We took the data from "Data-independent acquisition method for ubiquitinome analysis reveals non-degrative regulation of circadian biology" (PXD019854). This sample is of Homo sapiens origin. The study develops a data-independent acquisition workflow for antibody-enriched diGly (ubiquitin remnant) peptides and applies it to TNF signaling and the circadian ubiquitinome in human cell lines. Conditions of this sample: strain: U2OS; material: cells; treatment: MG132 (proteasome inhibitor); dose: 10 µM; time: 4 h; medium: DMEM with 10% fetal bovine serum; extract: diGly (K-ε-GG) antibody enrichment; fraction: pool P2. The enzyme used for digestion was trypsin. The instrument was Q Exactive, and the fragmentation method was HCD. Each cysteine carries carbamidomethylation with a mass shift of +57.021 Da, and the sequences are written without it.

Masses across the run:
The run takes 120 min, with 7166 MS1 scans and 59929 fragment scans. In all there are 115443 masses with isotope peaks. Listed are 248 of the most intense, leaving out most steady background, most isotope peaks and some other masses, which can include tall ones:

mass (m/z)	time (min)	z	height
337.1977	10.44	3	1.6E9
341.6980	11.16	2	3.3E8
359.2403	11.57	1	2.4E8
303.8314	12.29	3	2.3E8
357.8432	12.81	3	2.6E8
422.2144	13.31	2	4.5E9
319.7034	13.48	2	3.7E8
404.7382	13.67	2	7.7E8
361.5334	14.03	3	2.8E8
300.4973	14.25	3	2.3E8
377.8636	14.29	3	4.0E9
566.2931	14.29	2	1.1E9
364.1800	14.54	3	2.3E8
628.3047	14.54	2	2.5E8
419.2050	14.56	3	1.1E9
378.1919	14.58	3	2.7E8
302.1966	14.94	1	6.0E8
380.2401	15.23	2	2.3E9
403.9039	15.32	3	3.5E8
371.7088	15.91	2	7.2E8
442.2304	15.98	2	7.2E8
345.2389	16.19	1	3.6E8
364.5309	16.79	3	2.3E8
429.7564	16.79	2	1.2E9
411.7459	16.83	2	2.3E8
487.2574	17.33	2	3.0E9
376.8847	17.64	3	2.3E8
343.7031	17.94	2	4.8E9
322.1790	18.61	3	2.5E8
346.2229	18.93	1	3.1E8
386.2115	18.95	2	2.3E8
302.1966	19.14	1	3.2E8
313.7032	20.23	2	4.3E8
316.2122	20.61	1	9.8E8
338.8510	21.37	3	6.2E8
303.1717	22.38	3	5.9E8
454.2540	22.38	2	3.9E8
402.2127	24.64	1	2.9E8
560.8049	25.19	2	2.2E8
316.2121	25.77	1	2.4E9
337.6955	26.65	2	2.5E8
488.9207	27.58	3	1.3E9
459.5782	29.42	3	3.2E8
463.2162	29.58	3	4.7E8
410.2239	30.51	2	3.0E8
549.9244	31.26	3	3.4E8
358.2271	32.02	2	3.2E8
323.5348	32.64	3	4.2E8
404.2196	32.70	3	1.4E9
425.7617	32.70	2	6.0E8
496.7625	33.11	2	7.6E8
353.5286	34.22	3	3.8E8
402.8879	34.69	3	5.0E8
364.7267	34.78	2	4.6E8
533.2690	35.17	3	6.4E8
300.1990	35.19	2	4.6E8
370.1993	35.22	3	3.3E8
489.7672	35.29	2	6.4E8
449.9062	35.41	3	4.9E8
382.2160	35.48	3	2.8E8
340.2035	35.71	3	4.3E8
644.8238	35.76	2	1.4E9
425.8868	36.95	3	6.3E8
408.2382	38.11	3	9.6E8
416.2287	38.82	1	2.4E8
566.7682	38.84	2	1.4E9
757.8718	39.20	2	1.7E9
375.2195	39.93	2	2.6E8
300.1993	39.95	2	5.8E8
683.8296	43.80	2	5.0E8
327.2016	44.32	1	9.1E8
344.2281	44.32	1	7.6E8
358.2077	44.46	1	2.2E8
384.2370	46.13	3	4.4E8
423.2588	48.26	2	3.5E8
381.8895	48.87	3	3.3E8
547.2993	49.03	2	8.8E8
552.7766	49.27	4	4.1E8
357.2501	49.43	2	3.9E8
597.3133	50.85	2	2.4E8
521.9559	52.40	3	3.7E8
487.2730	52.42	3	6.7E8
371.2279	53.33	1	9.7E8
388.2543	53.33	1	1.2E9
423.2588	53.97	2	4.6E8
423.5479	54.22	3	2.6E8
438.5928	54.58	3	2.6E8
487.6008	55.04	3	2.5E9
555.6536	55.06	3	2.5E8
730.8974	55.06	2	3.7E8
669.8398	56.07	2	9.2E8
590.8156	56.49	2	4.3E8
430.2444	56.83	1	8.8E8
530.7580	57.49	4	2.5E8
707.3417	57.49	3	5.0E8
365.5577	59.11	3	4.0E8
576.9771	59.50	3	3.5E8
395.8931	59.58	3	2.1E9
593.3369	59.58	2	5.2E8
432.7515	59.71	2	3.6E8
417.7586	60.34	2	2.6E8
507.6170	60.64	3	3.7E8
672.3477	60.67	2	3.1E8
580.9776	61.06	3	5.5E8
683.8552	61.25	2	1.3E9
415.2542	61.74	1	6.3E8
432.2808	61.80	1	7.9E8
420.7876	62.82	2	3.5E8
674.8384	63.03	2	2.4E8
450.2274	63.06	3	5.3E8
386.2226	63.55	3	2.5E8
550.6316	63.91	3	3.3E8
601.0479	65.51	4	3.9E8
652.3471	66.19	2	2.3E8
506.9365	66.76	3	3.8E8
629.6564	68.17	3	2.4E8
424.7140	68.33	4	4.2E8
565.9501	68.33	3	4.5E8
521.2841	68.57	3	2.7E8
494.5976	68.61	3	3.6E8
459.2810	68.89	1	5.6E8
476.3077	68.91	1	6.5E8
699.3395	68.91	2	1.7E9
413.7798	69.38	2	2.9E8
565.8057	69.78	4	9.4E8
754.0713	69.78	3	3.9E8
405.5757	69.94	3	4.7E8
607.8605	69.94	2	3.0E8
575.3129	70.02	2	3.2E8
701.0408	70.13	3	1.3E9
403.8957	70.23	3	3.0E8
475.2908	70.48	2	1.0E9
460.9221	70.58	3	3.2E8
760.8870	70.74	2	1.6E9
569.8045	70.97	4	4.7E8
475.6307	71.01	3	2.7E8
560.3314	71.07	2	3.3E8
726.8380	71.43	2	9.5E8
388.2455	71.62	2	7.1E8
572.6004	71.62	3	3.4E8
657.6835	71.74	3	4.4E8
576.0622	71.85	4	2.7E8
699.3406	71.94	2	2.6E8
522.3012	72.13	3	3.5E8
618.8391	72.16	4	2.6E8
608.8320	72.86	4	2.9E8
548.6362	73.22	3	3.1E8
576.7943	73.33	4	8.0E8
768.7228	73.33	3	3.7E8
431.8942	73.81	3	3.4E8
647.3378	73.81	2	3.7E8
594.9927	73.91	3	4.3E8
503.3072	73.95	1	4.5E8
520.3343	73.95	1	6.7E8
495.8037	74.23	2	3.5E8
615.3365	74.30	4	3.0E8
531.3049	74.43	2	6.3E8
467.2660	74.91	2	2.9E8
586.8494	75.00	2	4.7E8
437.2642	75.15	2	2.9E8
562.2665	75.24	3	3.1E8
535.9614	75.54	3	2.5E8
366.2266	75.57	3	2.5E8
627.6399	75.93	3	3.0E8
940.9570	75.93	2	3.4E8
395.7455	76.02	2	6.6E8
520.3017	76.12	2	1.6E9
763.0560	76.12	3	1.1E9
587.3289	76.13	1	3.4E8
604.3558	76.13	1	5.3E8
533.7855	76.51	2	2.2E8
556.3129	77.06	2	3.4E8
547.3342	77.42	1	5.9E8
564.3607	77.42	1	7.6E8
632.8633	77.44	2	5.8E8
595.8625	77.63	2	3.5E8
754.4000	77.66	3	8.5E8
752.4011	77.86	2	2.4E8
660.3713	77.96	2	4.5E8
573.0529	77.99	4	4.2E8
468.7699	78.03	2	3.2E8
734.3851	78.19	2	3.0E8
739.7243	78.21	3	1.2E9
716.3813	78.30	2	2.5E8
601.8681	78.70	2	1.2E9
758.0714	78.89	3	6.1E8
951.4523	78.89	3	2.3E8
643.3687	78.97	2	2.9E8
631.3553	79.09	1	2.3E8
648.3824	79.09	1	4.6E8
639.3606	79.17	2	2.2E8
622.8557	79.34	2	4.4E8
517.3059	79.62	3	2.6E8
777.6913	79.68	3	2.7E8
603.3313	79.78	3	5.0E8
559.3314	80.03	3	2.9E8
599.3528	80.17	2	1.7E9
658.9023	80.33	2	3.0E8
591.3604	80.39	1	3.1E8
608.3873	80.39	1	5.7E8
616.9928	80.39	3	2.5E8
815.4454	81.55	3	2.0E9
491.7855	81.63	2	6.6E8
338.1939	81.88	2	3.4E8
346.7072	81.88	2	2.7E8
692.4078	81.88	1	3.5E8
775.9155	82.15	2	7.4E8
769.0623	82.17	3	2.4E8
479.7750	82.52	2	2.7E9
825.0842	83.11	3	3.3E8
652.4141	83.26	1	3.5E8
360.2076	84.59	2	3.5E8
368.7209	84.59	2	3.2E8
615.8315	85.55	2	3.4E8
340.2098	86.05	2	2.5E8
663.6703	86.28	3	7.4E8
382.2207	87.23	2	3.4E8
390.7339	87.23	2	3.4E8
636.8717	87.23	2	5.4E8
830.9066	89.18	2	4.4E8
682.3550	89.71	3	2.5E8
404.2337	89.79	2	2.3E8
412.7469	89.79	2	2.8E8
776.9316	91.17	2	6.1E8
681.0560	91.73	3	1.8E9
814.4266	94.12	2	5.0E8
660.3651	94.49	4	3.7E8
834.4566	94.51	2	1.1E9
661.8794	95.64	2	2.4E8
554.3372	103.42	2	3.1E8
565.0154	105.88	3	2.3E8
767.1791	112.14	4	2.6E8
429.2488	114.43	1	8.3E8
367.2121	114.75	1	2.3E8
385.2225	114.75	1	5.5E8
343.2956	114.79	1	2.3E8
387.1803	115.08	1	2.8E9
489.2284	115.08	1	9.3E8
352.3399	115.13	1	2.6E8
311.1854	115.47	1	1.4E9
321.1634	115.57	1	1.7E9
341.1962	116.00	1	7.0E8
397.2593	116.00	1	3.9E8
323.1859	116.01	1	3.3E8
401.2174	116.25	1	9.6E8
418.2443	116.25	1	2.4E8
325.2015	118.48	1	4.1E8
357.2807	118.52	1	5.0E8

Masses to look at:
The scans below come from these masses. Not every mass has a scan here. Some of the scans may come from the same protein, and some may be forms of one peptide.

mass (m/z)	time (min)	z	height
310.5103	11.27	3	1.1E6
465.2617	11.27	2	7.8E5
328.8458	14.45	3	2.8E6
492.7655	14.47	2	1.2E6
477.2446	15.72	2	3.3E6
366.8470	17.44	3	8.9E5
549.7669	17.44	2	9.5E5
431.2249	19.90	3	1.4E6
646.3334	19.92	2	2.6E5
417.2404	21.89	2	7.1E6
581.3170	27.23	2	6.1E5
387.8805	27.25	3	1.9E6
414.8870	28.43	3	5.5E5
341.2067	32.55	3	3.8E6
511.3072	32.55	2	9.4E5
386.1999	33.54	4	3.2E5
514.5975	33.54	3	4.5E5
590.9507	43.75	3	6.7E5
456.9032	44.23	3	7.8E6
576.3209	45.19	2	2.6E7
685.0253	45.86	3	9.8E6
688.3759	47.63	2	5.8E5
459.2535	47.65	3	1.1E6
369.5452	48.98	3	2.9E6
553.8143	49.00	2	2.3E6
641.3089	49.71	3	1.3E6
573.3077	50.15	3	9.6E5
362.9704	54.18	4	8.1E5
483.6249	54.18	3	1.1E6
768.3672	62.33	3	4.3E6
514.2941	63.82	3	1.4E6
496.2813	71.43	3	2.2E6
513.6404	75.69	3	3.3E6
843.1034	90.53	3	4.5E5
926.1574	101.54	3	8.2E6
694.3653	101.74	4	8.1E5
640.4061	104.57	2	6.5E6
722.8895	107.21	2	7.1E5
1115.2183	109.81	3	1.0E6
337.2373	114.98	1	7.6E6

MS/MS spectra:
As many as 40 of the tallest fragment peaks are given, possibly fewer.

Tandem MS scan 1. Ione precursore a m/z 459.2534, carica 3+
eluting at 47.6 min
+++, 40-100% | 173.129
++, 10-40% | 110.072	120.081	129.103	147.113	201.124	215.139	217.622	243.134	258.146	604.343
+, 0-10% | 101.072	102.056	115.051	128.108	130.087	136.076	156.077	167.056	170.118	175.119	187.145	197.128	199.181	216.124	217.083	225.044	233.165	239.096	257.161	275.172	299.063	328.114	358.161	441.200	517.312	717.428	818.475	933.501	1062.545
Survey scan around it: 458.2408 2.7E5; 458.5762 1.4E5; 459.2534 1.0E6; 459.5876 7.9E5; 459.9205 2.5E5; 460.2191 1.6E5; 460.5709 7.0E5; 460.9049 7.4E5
What it could be:
1) SLLEDTLSK[+114.0429]QK	confident, 99%
Protein: Ubiquitin carboxyl-terminal hydrolase 48 (USP48, Q86UV5)
Peaks accounted for: a2 at 173.129, y4 at 604.343, b2 at 201.124, internal-TL at 215.139, y1-18 at 129.103, internal-LE at 243.134, y2-17 at 258.146, y1 at 147.113, y7 at 933.501, y2 at 275.172, internal-LED at 358.161, y1-17 at 130.087, y3 at 517.312, immonium Q at 101.072, y2-18 at 257.161, internal-TL-28 at 187.145, y5 at 717.428, internal-DT at 217.083, immonium E at 102.056, y6 at 818.475, internal-TL-18 at 197.128, y8 at 1062.545

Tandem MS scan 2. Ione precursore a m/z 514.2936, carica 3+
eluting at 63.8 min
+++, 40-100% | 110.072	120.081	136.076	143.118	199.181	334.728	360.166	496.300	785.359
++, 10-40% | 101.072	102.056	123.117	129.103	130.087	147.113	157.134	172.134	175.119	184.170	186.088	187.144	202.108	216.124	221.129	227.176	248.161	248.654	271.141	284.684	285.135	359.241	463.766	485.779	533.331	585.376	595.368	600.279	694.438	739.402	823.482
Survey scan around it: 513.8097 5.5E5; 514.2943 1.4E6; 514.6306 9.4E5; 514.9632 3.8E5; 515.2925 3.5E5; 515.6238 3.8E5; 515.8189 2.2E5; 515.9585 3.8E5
What it could be:
1) NK[+114.0429]LTFEVVHLAR	confident, 99%
Protein: Inositol 1,4,5-trisphosphate-gated calcium channel ITPR2 (ITPR2, Q14571)
Peaks accounted for: y4 at 496.300, immonium H at 110.072, immonium F at 120.081, immonium E at 102.056, y5 at 595.368, y1 at 175.119, y4^2+ at 248.654, y3 at 359.241, y6 at 694.438, y7 at 823.482, y8^2+ at 485.779

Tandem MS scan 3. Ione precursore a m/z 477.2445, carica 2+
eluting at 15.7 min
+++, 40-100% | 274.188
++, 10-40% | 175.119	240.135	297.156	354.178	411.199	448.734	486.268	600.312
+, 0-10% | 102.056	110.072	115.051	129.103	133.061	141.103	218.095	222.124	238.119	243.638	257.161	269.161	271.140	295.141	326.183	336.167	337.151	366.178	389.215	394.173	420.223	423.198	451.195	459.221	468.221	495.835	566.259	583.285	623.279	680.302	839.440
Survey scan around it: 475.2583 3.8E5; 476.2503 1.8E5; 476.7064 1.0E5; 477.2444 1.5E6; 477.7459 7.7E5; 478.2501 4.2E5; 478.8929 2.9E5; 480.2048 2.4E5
What it could be:
1) [-17.0265]-QK[+114.0429]NPDVR	confident, 99%
Protein: Ubiquitin carboxyl-terminal hydrolase 48 (USP48, Q86UV5)
Peaks accounted for: y2 at 274.188, y4 at 486.268, y5 at 600.312, b2 at 354.178, y1 at 175.119, b3 at 468.221, y3 at 389.215, y2-17 at 257.161, y5-17 at 583.285, y4^2+ at 243.638, a2 at 326.183, b3-17 at 451.195, b5 at 680.302, b2-18 at 336.167, b2-17 at 337.151

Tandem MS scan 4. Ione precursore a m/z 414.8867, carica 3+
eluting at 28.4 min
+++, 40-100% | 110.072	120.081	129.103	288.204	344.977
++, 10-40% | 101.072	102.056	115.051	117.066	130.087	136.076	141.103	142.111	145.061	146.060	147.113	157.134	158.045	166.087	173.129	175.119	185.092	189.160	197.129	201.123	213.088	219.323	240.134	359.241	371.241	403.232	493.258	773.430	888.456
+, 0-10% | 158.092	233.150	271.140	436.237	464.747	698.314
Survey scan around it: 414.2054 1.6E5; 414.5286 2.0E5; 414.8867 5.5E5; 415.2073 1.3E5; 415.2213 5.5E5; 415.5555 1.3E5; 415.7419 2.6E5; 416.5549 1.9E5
What it could be:
1) GSLPDQK[+114.0429]DLR	confident, 99%
Protein: F-box only protein 42 (FBXO42, Q6P3S6)
Peaks accounted for: y2 at 288.204, y1 at 175.119, y7^2+ at 493.258, y6 at 888.456, b3-18 at 240.134, b2 at 145.061, immonium Q at 101.072, y5 at 773.430, a2 at 117.066, y3 at 403.232, y1-17 at 158.092, internal-PDQK[+114.0429]D at 698.314

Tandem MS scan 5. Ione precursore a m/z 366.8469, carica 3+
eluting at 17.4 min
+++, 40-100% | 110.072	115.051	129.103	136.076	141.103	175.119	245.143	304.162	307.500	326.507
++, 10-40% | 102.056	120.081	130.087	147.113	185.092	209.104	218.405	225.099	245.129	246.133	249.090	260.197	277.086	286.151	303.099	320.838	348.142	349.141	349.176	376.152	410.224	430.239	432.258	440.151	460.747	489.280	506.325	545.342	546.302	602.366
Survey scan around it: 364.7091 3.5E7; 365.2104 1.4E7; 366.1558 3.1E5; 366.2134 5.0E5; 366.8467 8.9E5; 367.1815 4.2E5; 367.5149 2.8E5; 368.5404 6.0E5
What it could be:
1) M[+15.9949]EYLK[+114.0429]ER	confident, 99%
Protein: COX assembly mitochondrial protein homolog (CMC1, Q7Z7K0)
Peaks accounted for: y2 at 304.162, immonium Y at 136.076, y1 at 175.119, b3 at 440.151, y3 at 546.302, immonium E at 102.056, b3-64 at 376.152, y2-18 at 286.151, a2 at 249.090, b2 at 277.086

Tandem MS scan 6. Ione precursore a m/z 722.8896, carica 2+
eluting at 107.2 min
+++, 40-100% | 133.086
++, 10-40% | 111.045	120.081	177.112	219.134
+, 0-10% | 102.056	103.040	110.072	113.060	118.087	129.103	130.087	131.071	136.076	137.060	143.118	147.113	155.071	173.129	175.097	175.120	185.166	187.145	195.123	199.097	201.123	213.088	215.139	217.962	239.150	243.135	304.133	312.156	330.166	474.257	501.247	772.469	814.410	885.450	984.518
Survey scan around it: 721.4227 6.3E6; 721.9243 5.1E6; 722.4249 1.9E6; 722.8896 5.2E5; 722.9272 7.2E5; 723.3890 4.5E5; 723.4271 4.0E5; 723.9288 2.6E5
What it could be:
1) [-17.0265]-QFK[+114.0429]EIAAVIETV	confident, 99%
Protein: COMM domain-containing protein 6 (COMMD6, Q7Z4G1)
Peaks accounted for: y2 at 219.134, immonium F at 120.081, y2-18 at 201.123, y1 at 118.087, b7 at 885.450, b8 at 984.518, y3-18 at 330.166, b3 at 501.247, immonium E at 102.056, b6 at 814.410

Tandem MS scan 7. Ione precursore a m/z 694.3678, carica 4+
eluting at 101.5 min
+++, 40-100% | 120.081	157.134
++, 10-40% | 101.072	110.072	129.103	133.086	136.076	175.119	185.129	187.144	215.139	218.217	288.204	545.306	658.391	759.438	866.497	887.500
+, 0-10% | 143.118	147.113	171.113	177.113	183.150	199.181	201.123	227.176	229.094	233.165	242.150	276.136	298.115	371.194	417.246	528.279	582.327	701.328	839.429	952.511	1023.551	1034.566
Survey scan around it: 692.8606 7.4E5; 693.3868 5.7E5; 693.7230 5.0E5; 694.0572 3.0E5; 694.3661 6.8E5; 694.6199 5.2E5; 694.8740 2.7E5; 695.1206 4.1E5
What it could be:
1) AINNSFAPEK[+114.0429]LQELAFQTIQEIR	probable, 90%
Protein: DNA replication ATP-dependent helicase/nuclease DNA2 (DNA2, P51530)
Peaks accounted for: immonium F at 120.081, a2 at 157.134, y1 at 175.119, y4 at 545.306, internal-TI-28 at 187.144, y6 at 759.438, y2 at 288.204, b2 at 185.129, immonium Q at 101.072, y5 at 658.391, internal-TI at 215.139, y7 at 887.500, internal-NN at 229.094, y8 at 1034.566, internal-LQ at 242.150, y3 at 417.246, internal-FQ at 276.136, internal-PEK[+114.0429]LQE at 839.429, internal-PEK[+114.0429]L at 582.327, internal-LQE at 371.194, b7-17 at 701.328, y4-17 at 528.279

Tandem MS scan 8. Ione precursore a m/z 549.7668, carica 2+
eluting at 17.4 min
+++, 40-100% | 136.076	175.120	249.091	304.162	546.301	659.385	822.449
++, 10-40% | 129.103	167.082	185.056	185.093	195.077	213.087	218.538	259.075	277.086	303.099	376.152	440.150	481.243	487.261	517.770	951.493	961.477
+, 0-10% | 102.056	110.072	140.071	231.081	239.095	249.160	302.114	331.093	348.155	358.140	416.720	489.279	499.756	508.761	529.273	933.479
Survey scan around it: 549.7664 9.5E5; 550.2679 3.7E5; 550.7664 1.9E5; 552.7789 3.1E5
Same neutral mass as scan 5, in a different charge state and at about the same time. Recurring here: that scan's b2, b3, y1, y2 and y3.
What it could be:
1) M[+15.9949]EYLK[+114.0429]ER	confident, 99%
Protein: COX assembly mitochondrial protein homolog (CMC1, Q7Z7K0)
Peaks accounted for: y5 at 822.449, y4 at 659.385, y3 at 546.301, a2 at 249.091, immonium Y at 136.076, y1 at 175.120, y2 at 304.162, b2 at 277.086, b3 at 440.150, b2-18 at 259.075, y6 at 951.493, b3-64 at 376.152, prec-64^2+ at 517.770, b2-64 at 213.087, y6-18 at 933.479, immonium E at 102.056, y3-17 at 529.273

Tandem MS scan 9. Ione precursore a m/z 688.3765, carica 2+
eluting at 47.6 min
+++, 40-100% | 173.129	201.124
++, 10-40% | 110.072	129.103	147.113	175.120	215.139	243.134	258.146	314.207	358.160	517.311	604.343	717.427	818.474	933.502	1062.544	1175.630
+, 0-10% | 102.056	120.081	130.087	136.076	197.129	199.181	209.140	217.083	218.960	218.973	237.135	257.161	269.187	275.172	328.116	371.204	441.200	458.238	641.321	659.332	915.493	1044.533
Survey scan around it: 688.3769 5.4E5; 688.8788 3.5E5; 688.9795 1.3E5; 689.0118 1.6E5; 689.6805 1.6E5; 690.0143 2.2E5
The same neutral mass as scan 1, in a different charge state and at about the same time. The peaks in common include that scan's y1, y2, y3, y4, y5, y6, y7 and y8.
What it could be:
1) SLLEDTLSK[+114.0429]QK	confident, 99%
Protein: Ubiquitin carboxyl-terminal hydrolase 48 (USP48, Q86UV5)
Peaks accounted for: a2 at 173.129, b2 at 201.124, y4 at 604.343, y7 at 933.502, y8 at 1062.544, internal-LE at 243.134, b3 at 314.207, y6 at 818.474, internal-TL at 215.139, y3 at 517.311, y1 at 147.113, y9 at 1175.630, y1-18 at 129.103, y2-17 at 258.146, y5 at 717.427, internal-LED at 358.160, y2 at 275.172, y1-17 at 130.087, immonium E at 102.056, y2-18 at 257.161, y8-18 at 1044.533, internal-K[+114.0429]Q at 371.204, internal-SK[+114.0429]Q at 458.238, internal-TL-18 at 197.129, b6 at 659.332, b6-18 at 641.321, internal-DT at 217.083, y7-18 at 915.493

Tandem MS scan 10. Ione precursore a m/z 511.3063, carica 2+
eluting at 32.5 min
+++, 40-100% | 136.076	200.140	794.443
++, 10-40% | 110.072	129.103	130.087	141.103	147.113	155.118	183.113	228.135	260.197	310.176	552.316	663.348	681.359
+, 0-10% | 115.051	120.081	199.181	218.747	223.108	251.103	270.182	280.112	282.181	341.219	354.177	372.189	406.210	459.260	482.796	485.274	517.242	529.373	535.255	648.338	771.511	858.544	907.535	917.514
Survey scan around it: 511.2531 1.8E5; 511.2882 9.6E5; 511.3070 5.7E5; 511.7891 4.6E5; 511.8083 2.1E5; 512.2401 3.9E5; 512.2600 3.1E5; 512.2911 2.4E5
What it could be:
1) YSK[+114.0429]GLVLK	probable, 95%
Protein: Calcineurin-binding protein cabin-1 (CABIN1, Q9Y6J0)
Peaks accounted for: immonium Y at 136.076, y1 at 147.113, y1-18 at 129.103, y1-17 at 130.087, b5 at 663.348, y2 at 260.197, y5 at 529.373, a2 at 223.108, y7 at 858.544, y6 at 771.511, internal-GLV at 270.182, b2 at 251.103

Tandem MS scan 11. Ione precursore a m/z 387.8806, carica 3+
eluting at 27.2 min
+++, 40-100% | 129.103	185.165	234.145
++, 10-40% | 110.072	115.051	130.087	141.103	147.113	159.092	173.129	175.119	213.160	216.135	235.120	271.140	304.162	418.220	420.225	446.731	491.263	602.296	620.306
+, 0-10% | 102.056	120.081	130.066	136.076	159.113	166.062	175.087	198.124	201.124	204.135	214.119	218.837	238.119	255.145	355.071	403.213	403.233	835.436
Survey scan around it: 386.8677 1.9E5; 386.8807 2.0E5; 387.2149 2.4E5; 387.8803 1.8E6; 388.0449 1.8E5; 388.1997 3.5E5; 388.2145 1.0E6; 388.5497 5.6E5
What it could be:
1) LVSK[+114.0429]EAWSK	confident, 99%
Protein: Ubiquitin carboxyl-terminal hydrolase 48 (USP48, Q86UV5)
Peaks accounted for: a2 at 185.165, y1-18 at 129.103, y2 at 234.145, y5 at 620.306, y1 at 147.113, y1-17 at 130.087, y4 at 491.263, b2 at 213.160, y3 at 420.225, y2-18 at 216.135, immonium W at 159.092, y5-18 at 602.296, immonium E at 102.056

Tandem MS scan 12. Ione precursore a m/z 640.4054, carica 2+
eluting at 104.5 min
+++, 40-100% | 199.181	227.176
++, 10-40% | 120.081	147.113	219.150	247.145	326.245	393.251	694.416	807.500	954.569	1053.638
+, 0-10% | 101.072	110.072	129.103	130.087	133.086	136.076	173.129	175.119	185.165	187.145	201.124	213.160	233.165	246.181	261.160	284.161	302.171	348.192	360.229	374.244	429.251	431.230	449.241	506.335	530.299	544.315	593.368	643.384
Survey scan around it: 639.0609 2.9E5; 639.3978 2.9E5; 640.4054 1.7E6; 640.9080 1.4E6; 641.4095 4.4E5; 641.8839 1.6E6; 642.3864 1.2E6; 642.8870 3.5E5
What it could be:
1) LIVFLTSIFVK	confident, 99%
Protein: DNA replication ATP-dependent helicase/nuclease DNA2 (DNA2, P51530)
Peaks accounted for: a2 at 199.181, b2 at 227.176, internal-VF-28 at 219.150, immonium F at 120.081, y3 at 393.251, y7 at 807.500, y9 at 1053.638, y8 at 954.569, y6 at 694.416, internal-VF at 247.145, y1 at 147.113, b3 at 326.245, internal-FL at 261.160, internal-IVF at 360.229, y5 at 593.368, y1-18 at 129.103, y2 at 246.181, internal-LTS-18 at 284.161, y1-17 at 130.087, internal-FLTS at 449.241, y4 at 506.335, internal-FL-28 at 233.165, internal-SIF at 348.192, internal-IV-28 at 185.165, internal-LTS at 302.171, internal-IV at 213.160, internal-SI at 201.124, internal-SI-28 at 173.129

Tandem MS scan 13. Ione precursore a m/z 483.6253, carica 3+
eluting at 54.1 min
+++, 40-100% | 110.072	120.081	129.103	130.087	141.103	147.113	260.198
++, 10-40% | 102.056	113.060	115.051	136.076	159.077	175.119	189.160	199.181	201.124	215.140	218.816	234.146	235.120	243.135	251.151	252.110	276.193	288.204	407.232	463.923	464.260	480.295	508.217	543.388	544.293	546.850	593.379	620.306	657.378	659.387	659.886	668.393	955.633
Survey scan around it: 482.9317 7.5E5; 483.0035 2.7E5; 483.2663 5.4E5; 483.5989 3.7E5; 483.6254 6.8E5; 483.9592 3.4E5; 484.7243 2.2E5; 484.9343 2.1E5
What it could be:
1) IENHGLK[+114.0429]GLILK	confident, 99%
Protein: Zinc finger protein 82 homolog (ZFP82, Q8N141)
Peaks accounted for: y1-18 at 129.103, immonium H at 110.072, y1 at 147.113, y1-17 at 130.087, y2 at 260.198, a2 at 215.140, immonium E at 102.056, y11-17^2+ at 659.886, y5 at 543.388, y9^2+ at 546.850, y11-18^2+ at 659.387, y8 at 955.633, b2 at 243.135, y11^2+ at 668.393

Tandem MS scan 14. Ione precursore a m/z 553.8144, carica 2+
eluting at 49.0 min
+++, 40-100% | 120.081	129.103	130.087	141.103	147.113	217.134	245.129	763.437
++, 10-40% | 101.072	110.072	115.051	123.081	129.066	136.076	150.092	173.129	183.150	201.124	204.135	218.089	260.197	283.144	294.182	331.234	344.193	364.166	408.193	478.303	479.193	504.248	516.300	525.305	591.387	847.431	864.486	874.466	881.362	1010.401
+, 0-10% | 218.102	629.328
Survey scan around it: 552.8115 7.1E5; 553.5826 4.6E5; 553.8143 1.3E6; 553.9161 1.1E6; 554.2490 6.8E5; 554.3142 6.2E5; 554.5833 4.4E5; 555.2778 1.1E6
What it could be:
1) K[+114.0429]TGDLFAIK	confident, 99%
Protein: Serine/threonine-protein kinase TBK1 (TBK1, Q9UHD2)
Peaks accounted for: y1 at 147.113, y1-18 at 129.103, immonium F at 120.081, y1-17 at 130.087, y7 at 763.437, y8 at 864.486, y2 at 260.197, y3 at 331.234, y5 at 591.387, b7 at 847.431, b2 at 344.193, y4 at 478.303, b5 at 629.328

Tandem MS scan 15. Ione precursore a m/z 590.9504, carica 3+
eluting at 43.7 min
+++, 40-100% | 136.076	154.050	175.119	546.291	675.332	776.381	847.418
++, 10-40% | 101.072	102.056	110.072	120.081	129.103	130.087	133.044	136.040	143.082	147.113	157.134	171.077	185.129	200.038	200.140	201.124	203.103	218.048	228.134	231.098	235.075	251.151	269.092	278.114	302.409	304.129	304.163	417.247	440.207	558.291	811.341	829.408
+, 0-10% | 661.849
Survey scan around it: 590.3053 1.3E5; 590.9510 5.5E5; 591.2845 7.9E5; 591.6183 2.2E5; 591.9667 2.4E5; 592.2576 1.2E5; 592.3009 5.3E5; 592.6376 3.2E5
What it could be:
1) SM[+15.9949]GK[+114.0429]YNLATEEIER	confident, 99%
Protein: TBC1 domain family member 9 (TBC1D9, Q6ZT07)
Peaks accounted for: y6 at 776.381, y1 at 175.119, immonium Y at 136.076, y7 at 847.418, y5 at 675.332, y4 at 546.291, b2 at 235.075, y3 at 417.247, b2-64 at 171.077, y7-18 at 829.408, internal-LA-28 at 157.134, immonium E at 102.056, y2 at 304.163, internal-YN at 278.114, internal-NL-28 at 200.140, internal-LA at 185.129, internal-TE-28 at 203.103, internal-NL at 228.134, b6 at 811.341, internal-TE at 231.098

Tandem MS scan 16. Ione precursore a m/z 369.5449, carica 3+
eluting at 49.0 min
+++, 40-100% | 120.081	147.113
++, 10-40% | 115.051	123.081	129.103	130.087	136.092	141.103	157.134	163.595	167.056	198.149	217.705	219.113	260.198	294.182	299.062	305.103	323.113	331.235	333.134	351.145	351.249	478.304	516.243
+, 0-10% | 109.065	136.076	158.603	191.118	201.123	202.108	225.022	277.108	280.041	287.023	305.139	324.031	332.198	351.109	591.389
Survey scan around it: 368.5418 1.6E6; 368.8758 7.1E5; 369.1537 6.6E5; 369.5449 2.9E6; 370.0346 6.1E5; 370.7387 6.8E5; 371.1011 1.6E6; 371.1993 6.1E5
The same neutral mass as scan 14, in a different charge state and at about the same time. Shared peaks include that scan's y1, y2, y3, y4 and y5.
What it could be:
1) K[+114.0429]TGDLFAIK	confident, 99%
Protein: Serine/threonine-protein kinase TBK1 (TBK1, Q9UHD2)
Peaks accounted for: immonium F at 120.081, y1 at 147.113, y3 at 331.235, y1-17 at 130.087, y1-18 at 129.103, y4 at 478.304, y2 at 260.198, internal-FA at 219.113, b4 at 516.243, b2-18^2+ at 163.595, internal-LFA at 332.198, internal-FA-28 at 191.118, y5 at 591.389

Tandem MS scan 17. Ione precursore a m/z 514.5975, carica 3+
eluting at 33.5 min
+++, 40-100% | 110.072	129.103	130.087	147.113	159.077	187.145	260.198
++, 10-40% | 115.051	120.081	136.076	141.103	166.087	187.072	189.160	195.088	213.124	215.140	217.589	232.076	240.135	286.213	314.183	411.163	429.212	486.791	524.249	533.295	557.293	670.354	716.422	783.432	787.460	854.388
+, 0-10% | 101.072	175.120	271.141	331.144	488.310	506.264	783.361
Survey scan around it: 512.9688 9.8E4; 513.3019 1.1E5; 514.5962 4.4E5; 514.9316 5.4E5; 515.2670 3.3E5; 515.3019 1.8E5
What it could be:
1) DAK[+114.0429]ACVIHGTDLK	confident, 99%
Protein: Sodium/potassium-transporting ATPase subunit alpha-3 (ATP1A3, P13637)
Peaks accounted for: y1-18 at 129.103, y2 at 260.198, immonium H at 110.072, y1 at 147.113, y1-17 at 130.087, a2 at 159.077, internal-HGTD at 411.163, y5 at 533.295, y6 at 670.354, b3 at 429.212, y10^2+ at 557.293, b2 at 187.072, y7 at 783.432, internal-ACV at 331.144

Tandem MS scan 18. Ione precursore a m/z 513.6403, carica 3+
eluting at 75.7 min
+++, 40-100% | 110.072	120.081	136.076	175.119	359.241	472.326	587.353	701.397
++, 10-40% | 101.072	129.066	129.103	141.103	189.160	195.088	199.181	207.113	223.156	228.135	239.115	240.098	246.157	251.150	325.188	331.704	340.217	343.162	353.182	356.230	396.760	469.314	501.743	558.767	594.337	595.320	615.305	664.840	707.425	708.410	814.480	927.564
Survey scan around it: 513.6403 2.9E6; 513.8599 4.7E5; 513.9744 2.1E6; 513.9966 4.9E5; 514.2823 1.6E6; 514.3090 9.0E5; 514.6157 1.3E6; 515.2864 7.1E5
What it could be:
1) QQLK[+114.0429]IINDLLAR	confident, 99%
Protein: DNA replication ATP-dependent helicase/nuclease DNA2 (DNA2, P51530)
Peaks accounted for: y6 at 701.397, y4 at 472.326, y1 at 175.119, y3 at 359.241, y5 at 587.353, y7 at 814.480, b2-17 at 240.098, y2 at 246.157, b4-17 at 595.320, internal-LK[+114.0429] at 356.230, b3-17 at 353.182, internal-IND at 343.162, b4-18 at 594.337, b2-18 at 239.115, b5-18 at 707.425, a1 at 101.072, internal-IN at 228.135, internal-LK[+114.0429]I at 469.314, y8 at 927.564, b5-17 at 708.410

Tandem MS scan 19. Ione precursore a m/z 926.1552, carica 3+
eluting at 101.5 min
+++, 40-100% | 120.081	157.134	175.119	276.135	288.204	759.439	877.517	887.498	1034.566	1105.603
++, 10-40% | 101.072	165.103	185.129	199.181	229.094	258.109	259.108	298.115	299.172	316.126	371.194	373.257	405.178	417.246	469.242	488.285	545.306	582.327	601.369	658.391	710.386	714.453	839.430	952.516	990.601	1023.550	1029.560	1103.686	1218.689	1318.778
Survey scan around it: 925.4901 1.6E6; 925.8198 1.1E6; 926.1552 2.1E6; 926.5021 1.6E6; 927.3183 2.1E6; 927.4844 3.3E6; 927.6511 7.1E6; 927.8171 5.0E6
What it could be:
1) AINNSFAPEK[+114.0429]LQELAFQTIQEIR picked at isotope +2	likely, 75%
2) AINNSFAPEK[+114.0429]LQ[+0.9840]ELAFQTIQEIR picked at isotope +1	unlikely, 10%
3) AINN[+0.9840]SFAPEK[+114.0429]LQELAFQTIQEIR picked at isotope +1	unlikely, 10%
Protein: DNA replication ATP-dependent helicase/nuclease DNA2 (DNA2, P51530)
Peaks accounted for (first sequence): immonium F at 120.081, y1 at 175.119, y8 at 1034.566, a2 at 157.134, internal-FQ at 276.135, y6 at 759.439, y9 at 1105.603, y2 at 288.204, y7 at 887.498, y4 at 545.306, b2 at 185.129, internal-NN at 229.094, y5 at 658.391, internal-PEK[+114.0429]L at 582.327, internal-PEK[+114.0429] at 469.242, y3 at 417.246, internal-QE at 258.109, internal-NNS at 316.126, y10 at 1218.689, internal-NNS-18 at 298.115, b3 at 299.172, internal-PEK[+114.0429]LQE at 839.430, immonium Q at 101.072, internal-LQE at 371.194, internal-PEK[+114.0429]LQ at 710.386

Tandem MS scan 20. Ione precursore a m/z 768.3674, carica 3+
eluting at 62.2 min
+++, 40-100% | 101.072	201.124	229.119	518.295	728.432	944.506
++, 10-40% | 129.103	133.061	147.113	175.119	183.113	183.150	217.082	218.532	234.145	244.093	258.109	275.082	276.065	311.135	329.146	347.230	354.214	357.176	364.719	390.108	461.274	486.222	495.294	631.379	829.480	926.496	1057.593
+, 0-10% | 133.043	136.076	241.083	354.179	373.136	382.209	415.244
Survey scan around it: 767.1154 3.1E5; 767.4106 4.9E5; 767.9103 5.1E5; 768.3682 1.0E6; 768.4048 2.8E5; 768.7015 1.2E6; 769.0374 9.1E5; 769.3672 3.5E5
What it could be:
1) LDQEEK[+114.0429]NCDIDTPLGNLSK	confident, 99%
Protein: DNA replication ATP-dependent helicase/nuclease DNA2 (DNA2, P51530)
Peaks accounted for: y7 at 728.432, a2 at 201.124, b2 at 229.119, y9 at 944.506, y5 at 518.295, immonium Q at 101.072, y7^2+ at 364.719, y8 at 829.480, y2 at 234.145, y1-18 at 129.103, b3 at 357.176, internal-CD at 276.065, internal-DQ at 244.093, y1 at 147.113, y6 at 631.379, b4 at 486.222, internal-NCD at 390.108, internal-PLGNL at 495.294, internal-DT at 217.082, internal-QE at 258.109, y10 at 1057.593, y4 at 461.274, y3 at 347.230, internal-NC at 275.082, y9-18 at 926.496, internal-DQE at 373.136, internal-PLGN at 382.209, immonium C(cam) at 133.043, y8^2+ at 415.244

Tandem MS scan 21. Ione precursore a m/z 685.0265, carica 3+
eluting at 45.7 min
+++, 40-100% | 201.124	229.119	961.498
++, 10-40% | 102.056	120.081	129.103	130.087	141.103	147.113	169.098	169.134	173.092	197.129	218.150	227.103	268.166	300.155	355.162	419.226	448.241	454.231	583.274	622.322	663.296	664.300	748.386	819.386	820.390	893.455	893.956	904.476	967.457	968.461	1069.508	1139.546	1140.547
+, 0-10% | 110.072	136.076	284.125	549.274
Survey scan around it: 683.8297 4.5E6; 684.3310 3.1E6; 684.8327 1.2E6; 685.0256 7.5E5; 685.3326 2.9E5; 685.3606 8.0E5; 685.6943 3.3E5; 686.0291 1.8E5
What it could be:
1) VPAPEQVEK[+114.0429]GGVSNVTEAK	confident, 99%
Protein: DNA replication ATP-dependent helicase/nuclease DNA2 (DNA2, P51530)
Peaks accounted for: y2-17 at 201.124, y10 at 961.498, b2 at 197.129, y7 at 748.386, y2 at 218.150, y1-18 at 129.103, internal-PEQ at 355.162, y4 at 448.241, a2 at 169.134, y9 at 904.476, y1 at 147.113, y16^2+ isotope at 893.956, y1-17 at 130.087, internal-PEQV at 454.231, b3 at 268.166, b6 at 622.322, y16^2+ at 893.455, internal-PEQVE at 583.274, immonium E at 102.056

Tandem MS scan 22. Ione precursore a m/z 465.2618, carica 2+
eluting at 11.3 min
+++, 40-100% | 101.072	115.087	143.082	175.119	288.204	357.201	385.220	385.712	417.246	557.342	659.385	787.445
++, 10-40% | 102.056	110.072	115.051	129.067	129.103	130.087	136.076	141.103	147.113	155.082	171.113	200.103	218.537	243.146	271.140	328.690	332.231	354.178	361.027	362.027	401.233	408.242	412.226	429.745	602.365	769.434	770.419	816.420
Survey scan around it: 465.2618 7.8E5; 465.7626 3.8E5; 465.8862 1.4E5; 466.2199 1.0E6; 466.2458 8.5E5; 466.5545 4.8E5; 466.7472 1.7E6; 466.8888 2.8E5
What it could be:
1) AAQK[+114.0429]EIR	probable, 95%
Protein: Inositol 1,4,5-trisphosphate-gated calcium channel ITPR2 (ITPR2, Q14571)
Peaks accounted for: a2 at 115.087, y2 at 288.204, y4 at 659.385, y1 at 175.119, b2 at 143.082, immonium Q at 101.072, y5 at 787.445, y5-18^2+ at 385.220, y5-17^2+ at 385.712, y3 at 417.246, y6^2+ at 429.745, internal-AQ at 200.103, immonium E at 102.056, y5-17 at 770.419, y5-18 at 769.434, b3 at 271.140, a3 at 243.146

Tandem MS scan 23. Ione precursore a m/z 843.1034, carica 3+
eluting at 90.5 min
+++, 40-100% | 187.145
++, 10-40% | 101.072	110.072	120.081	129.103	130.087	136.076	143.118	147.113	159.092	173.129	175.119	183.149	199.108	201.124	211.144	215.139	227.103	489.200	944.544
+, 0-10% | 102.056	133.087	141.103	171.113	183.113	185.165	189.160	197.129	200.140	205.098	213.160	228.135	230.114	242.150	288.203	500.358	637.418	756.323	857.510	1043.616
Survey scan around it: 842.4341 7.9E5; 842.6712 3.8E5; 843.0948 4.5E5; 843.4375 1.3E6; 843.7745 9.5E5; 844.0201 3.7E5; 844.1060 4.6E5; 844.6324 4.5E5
What it could be:
1) TLPEFDSYK[+114.0429]TSTVSADLANLLK	probable, 90%
Protein: Calcineurin-binding protein cabin-1 (CABIN1, Q9Y6J0)
Peaks accounted for: y3^2+ at 187.145, immonium F at 120.081, immonium Y at 136.076, b2 at 215.139, internal-PE at 227.103, y9 at 944.544, y1 at 147.113, y1-18 at 129.103, internal-PEFD at 489.200, internal-PE-28 at 199.108, internal-TV at 201.124, internal-LP at 211.144, internal-TV-28 at 173.129, y1-17 at 130.087, internal-LP-28 at 183.149, y8 at 857.510, y10 at 1043.616, immonium E at 102.056, internal-TV-18 at 183.113, b2-18 at 197.129, internal-NL at 228.135, internal-NL-28 at 200.140

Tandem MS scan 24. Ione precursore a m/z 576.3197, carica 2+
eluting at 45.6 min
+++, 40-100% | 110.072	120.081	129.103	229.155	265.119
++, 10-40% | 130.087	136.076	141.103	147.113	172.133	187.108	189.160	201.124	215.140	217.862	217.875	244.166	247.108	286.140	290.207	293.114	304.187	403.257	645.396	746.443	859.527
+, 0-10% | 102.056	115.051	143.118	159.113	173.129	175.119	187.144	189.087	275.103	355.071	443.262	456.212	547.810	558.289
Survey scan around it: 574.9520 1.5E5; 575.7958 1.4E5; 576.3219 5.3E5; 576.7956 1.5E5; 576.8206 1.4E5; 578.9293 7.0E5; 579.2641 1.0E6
What it could be: unassigned

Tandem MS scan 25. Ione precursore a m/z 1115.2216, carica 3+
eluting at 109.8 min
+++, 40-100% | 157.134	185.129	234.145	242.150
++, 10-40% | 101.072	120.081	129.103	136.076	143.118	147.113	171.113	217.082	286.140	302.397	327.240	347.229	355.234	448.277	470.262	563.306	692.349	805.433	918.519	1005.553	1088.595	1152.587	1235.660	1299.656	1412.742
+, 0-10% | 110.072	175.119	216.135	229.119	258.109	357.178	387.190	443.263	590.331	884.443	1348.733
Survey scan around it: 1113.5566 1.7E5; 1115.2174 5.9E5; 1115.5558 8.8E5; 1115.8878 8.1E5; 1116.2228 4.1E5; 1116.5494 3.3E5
What it could be:
1) ALGLDTGQQQDAQEFSK[+114.0429]LFM[+15.9949]SLLEDTLSK	confident, 99%
Protein: Ubiquitin carboxyl-terminal hydrolase 48 (USP48, Q86UV5)
Peaks accounted for: b3 at 242.150, a2 at 157.134, b2 at 185.129, y2 at 234.145, y7 at 805.433, y6 at 692.349, y4 at 448.277, a4 at 327.240, y5 at 563.306, y11 at 1299.656, immonium F at 120.081, y9 at 1005.553, internal-LG at 171.113, y1 at 147.113, internal-LG-28 at 143.118, internal-GLD at 286.140, y11-64 at 1235.660, y10 at 1152.587, y12 at 1412.742, y1-18 at 129.103, internal-DT at 217.082, b5 at 470.262, y3 at 347.229, y8 at 918.519, b4 at 355.234, immonium Q at 101.072, internal-GLDT at 387.190, internal-FSK[+114.0429]L at 590.331, internal-QE at 258.109, b9 at 884.443, internal-LD at 229.119, internal-SK[+114.0429]L at 443.263, y2-18 at 216.135, y12-64 at 1348.733

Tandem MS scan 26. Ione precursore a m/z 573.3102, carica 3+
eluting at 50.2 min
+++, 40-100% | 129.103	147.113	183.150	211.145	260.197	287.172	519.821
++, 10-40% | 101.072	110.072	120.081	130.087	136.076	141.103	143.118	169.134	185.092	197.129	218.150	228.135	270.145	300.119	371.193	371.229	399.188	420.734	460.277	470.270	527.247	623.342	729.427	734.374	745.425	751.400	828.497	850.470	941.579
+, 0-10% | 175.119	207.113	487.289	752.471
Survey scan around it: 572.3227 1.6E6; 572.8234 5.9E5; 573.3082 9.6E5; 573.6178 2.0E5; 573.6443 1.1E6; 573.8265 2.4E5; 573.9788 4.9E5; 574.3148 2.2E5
What it could be:
1) VPSDVQK[+114.0429]VQYAELK	confident, 99%
Protein: Multiple C2 and transmembrane domain-containing protein 2 (MCTP2, Q6DN12)
Peaks accounted for: y1 at 147.113, y1-18 at 129.103, y2 at 260.197, internal-PSD at 300.119, immonium Y at 136.076, y5 at 623.342, y6 at 751.400, y1-17 at 130.087, b4 at 399.188, y6-17 at 734.374, internal-PSDVQ at 527.247, y7 at 850.470, a2 at 169.134, b2 at 197.129, immonium Q at 101.072, internal-VQK[+114.0429] at 470.270, y4 at 460.277, a4 at 371.193, y3-18 at 371.229

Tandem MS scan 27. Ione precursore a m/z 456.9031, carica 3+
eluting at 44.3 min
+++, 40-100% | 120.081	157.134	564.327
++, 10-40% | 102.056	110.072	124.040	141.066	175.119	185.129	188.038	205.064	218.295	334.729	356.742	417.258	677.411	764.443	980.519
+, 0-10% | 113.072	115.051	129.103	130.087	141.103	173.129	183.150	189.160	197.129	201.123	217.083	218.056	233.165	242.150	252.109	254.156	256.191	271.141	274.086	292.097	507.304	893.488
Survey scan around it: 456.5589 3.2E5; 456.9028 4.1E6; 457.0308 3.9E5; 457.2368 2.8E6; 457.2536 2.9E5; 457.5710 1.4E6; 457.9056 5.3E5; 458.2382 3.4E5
What it could be:
1) ALGM[+15.9949]SESLFK[+114.0429]R	confident, 99%
Protein: DNA replication ATP-dependent helicase/nuclease DNA2 (DNA2, P51530)
Peaks accounted for: a2 at 157.134, y3 at 564.327, immonium F at 120.081, y1 at 175.119, y5 at 764.443, y2 at 417.258, y7 at 980.519, internal-GM[+15.9949] at 205.064, b2 at 185.129, y4 at 677.411, immonium E at 102.056, internal-GM[+15.9949]S at 292.097, internal-SL at 201.123, b3 at 242.150, internal-SL-28 at 173.129, y6 at 893.488, internal-SE at 217.083, internal-GM[+15.9949]S-18 at 274.086

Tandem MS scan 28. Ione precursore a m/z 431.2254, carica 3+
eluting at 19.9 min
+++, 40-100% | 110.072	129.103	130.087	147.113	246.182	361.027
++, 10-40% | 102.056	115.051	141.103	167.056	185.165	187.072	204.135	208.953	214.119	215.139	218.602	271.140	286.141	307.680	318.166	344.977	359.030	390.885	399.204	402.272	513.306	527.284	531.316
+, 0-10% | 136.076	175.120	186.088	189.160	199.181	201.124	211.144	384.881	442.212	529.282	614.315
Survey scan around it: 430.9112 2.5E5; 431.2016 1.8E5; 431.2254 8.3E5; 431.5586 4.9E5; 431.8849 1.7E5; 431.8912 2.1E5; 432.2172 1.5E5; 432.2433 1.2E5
What it could be:
1) LK[+114.0429]EEM[+15.9949]EGVVK	probable, 85%
2) other	unlikely, 15%
Protein: Serine/threonine-protein kinase TBK1 (TBK1, Q9UHD2)
Peaks accounted for: y1-18 at 129.103, y1 at 147.113, y1-17 at 130.087, y2 at 246.182, y4 at 402.272, immonium E at 102.056, y5 at 531.316, y5-18 at 513.306, internal-EGV at 286.141, b4 at 614.315

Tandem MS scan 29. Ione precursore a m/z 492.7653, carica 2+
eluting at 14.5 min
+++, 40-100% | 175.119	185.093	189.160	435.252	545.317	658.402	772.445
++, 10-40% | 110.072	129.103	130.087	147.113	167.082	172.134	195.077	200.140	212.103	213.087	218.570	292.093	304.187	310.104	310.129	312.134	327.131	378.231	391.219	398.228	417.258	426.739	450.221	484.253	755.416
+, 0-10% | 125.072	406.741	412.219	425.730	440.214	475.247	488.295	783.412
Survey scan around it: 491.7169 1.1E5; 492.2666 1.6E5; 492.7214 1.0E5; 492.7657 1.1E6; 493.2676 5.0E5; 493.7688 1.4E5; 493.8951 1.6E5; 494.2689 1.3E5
What it could be:
1) DPNLQK[+114.0429]R	confident, 99%
Protein: Acyl-coenzyme A thioesterase 8 (ACOT8, O14734)
Peaks accounted for: y3 at 545.317, y4 at 658.402, y6^2+ at 435.252, a2 at 185.093, y5 at 772.445, y1 at 175.119, internal-PN at 212.103, b2 at 213.087, y2 at 417.258, b3 at 327.131, y6-17^2+ at 426.739, y5-17 at 755.416, b2-18 at 195.077, b3-17 at 310.104, prec-17^2+ at 484.253, b4 at 440.214, a4 at 412.219

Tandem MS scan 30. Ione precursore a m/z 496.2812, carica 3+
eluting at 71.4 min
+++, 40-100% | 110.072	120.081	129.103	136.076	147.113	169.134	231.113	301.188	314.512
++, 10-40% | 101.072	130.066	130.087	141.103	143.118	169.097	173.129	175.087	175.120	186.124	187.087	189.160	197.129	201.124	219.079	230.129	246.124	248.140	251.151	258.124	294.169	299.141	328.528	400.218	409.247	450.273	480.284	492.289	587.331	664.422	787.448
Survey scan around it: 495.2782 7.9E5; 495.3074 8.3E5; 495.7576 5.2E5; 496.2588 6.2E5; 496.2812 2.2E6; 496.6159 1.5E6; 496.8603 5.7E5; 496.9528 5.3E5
What it could be: not identified

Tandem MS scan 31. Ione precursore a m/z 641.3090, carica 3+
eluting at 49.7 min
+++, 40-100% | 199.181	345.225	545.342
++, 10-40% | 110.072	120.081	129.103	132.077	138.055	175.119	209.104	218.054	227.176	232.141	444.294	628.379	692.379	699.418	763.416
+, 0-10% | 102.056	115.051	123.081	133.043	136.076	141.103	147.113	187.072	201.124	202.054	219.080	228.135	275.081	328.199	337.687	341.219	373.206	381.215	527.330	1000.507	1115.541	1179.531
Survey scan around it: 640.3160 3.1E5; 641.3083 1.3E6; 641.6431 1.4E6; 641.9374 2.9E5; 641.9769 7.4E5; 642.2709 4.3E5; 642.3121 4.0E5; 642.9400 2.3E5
What it could be:
1) LLNCK[+114.0429]DDGEAM[+15.9949]TVLGR	confident, 99%
Protein: TBC1 domain family member 9 (TBC1D9, Q6ZT07)
Peaks accounted for: a2 at 199.181, y5 at 545.342, y3 at 345.225, y2 at 232.141, y4 at 444.294, b2 at 227.176, y6-64 at 628.379, y7-64 at 699.418, y6 at 692.379, y1 at 175.119, y7 at 763.416, internal-NC at 275.081, immonium E at 102.056, immonium C(cam) at 133.043, y11-64 at 1115.541, internal-GE at 187.072, internal-TV at 201.124, internal-LN at 228.135, y5-18 at 527.330, y7-18^2+ at 373.206, y6-18^2+ at 337.687, y10-64 at 1000.507, internal-AM[+15.9949] at 219.080, y11 at 1179.531, y3-17 at 328.199, b3 at 341.219

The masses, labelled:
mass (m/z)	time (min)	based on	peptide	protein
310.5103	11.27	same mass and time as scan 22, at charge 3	AAQK[+114.0429]EIR	ITPR2
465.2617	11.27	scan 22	AAQK[+114.0429]EIR	ITPR2
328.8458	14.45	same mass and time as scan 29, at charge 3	DPNLQK[+114.0429]R	ACOT8
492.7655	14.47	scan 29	DPNLQK[+114.0429]R	ACOT8
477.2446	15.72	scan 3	[-17.0265]-QK[+114.0429]NPDVR	USP48
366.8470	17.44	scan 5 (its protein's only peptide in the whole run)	M[+15.9949]EYLK[+114.0429]ER	CMC1 (rests on one peptide)
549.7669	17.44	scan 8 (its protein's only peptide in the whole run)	M[+15.9949]EYLK[+114.0429]ER	CMC1 (rests on one peptide)
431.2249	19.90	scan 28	LK[+114.0429]EEM[+15.9949]EGVVK	TBK1
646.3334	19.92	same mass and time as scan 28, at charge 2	LK[+114.0429]EEM[+15.9949]EGVVK	TBK1
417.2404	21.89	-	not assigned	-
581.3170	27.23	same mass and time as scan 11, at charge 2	LVSK[+114.0429]EAWSK	USP48
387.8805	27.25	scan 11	LVSK[+114.0429]EAWSK	USP48
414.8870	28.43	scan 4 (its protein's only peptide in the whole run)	GSLPDQK[+114.0429]DLR	FBXO42 (rests on one peptide)
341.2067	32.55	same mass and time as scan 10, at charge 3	YSK[+114.0429]GLVLK	CABIN1
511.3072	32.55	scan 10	YSK[+114.0429]GLVLK	CABIN1
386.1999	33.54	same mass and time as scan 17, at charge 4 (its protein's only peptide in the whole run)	DAK[+114.0429]ACVIHGTDLK	ATP1A3 (rests on one peptide)
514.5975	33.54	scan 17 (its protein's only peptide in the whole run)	DAK[+114.0429]ACVIHGTDLK	ATP1A3 (rests on one peptide)
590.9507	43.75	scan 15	SM[+15.9949]GK[+114.0429]YNLATEEIER	TBC1D9
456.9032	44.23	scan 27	ALGM[+15.9949]SESLFK[+114.0429]R	DNA2
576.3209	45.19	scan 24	not assigned	-
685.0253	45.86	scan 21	VPAPEQVEK[+114.0429]GGVSNVTEAK	DNA2
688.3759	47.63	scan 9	SLLEDTLSK[+114.0429]QK	USP48
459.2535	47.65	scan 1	SLLEDTLSK[+114.0429]QK	USP48
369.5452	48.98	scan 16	K[+114.0429]TGDLFAIK	TBK1
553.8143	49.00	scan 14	K[+114.0429]TGDLFAIK	TBK1
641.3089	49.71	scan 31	LLNCK[+114.0429]DDGEAM[+15.9949]TVLGR	TBC1D9
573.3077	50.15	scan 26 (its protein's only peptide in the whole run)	VPSDVQK[+114.0429]VQYAELK	MCTP2 (rests on one peptide)
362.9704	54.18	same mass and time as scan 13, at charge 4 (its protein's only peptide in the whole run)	IENHGLK[+114.0429]GLILK	ZFP82 (rests on one peptide)
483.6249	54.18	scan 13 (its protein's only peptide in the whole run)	IENHGLK[+114.0429]GLILK	ZFP82 (rests on one peptide)
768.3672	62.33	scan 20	LDQEEK[+114.0429]NCDIDTPLGNLSK	DNA2
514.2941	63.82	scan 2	NK[+114.0429]LTFEVVHLAR	ITPR2
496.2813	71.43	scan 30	not assigned	-
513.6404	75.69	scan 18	QQLK[+114.0429]IINDLLAR	DNA2
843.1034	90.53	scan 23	TLPEFDSYK[+114.0429]TSTVSADLANLLK	CABIN1
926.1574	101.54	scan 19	AINNSFAPEK[+114.0429]LQELAFQTIQEIR picked at isotope +2 (uncertain)	DNA2
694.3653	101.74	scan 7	AINNSFAPEK[+114.0429]LQELAFQTIQEIR	DNA2
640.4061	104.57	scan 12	LIVFLTSIFVK	DNA2
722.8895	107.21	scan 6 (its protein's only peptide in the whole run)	[-17.0265]-QFK[+114.0429]EIAAVIETV	COMMD6 (rests on one peptide)
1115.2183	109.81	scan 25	ALGLDTGQQQDAQEFSK[+114.0429]LFM[+15.9949]SLLEDTLSK	USP48
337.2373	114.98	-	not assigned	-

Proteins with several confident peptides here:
- Scans 1, 3, 9, 11 and 25: 4 peptides of Ubiquitin carboxyl-terminal hydrolase 48 (USP48, Q86UV5). These scans cover residues 171-206 and 666-674 of its 1035 residues.
- Scans 2 and 22: 2 peptides of Inositol 1,4,5-trisphosphate-gated calcium channel ITPR2 (ITPR2, Q14571). These scans cover residues 858-869 and 1816-1822 of its 2701 residues.
- Scans 7, 12, 18, 19, 20, 21 and 27: 6 peptides of DNA replication ATP-dependent helicase/nuclease DNA2 (DNA2, P51530). These scans cover residues 169-191, 562-580, 802-812, 900-929 and 945-956 of its 1060 residues.
- Scans 10 and 23: 2 peptides of Calcineurin-binding protein cabin-1 (CABIN1, Q9Y6J0). These scans cover residues 191-198 and 989-1010 of its 2220 residues.
- Scans 14, 16 and 28: 2 peptides of Serine/threonine-protein kinase TBK1 (TBK1, Q9UHD2). These scans cover residues 30-38 and 693-702 of its 729 residues.
- Scans 15 and 31: 2 peptides of TBC1 domain family member 9 (TBC1D9, Q6ZT07). These scans cover residues 549-562 and 721-736 of its 1266 residues.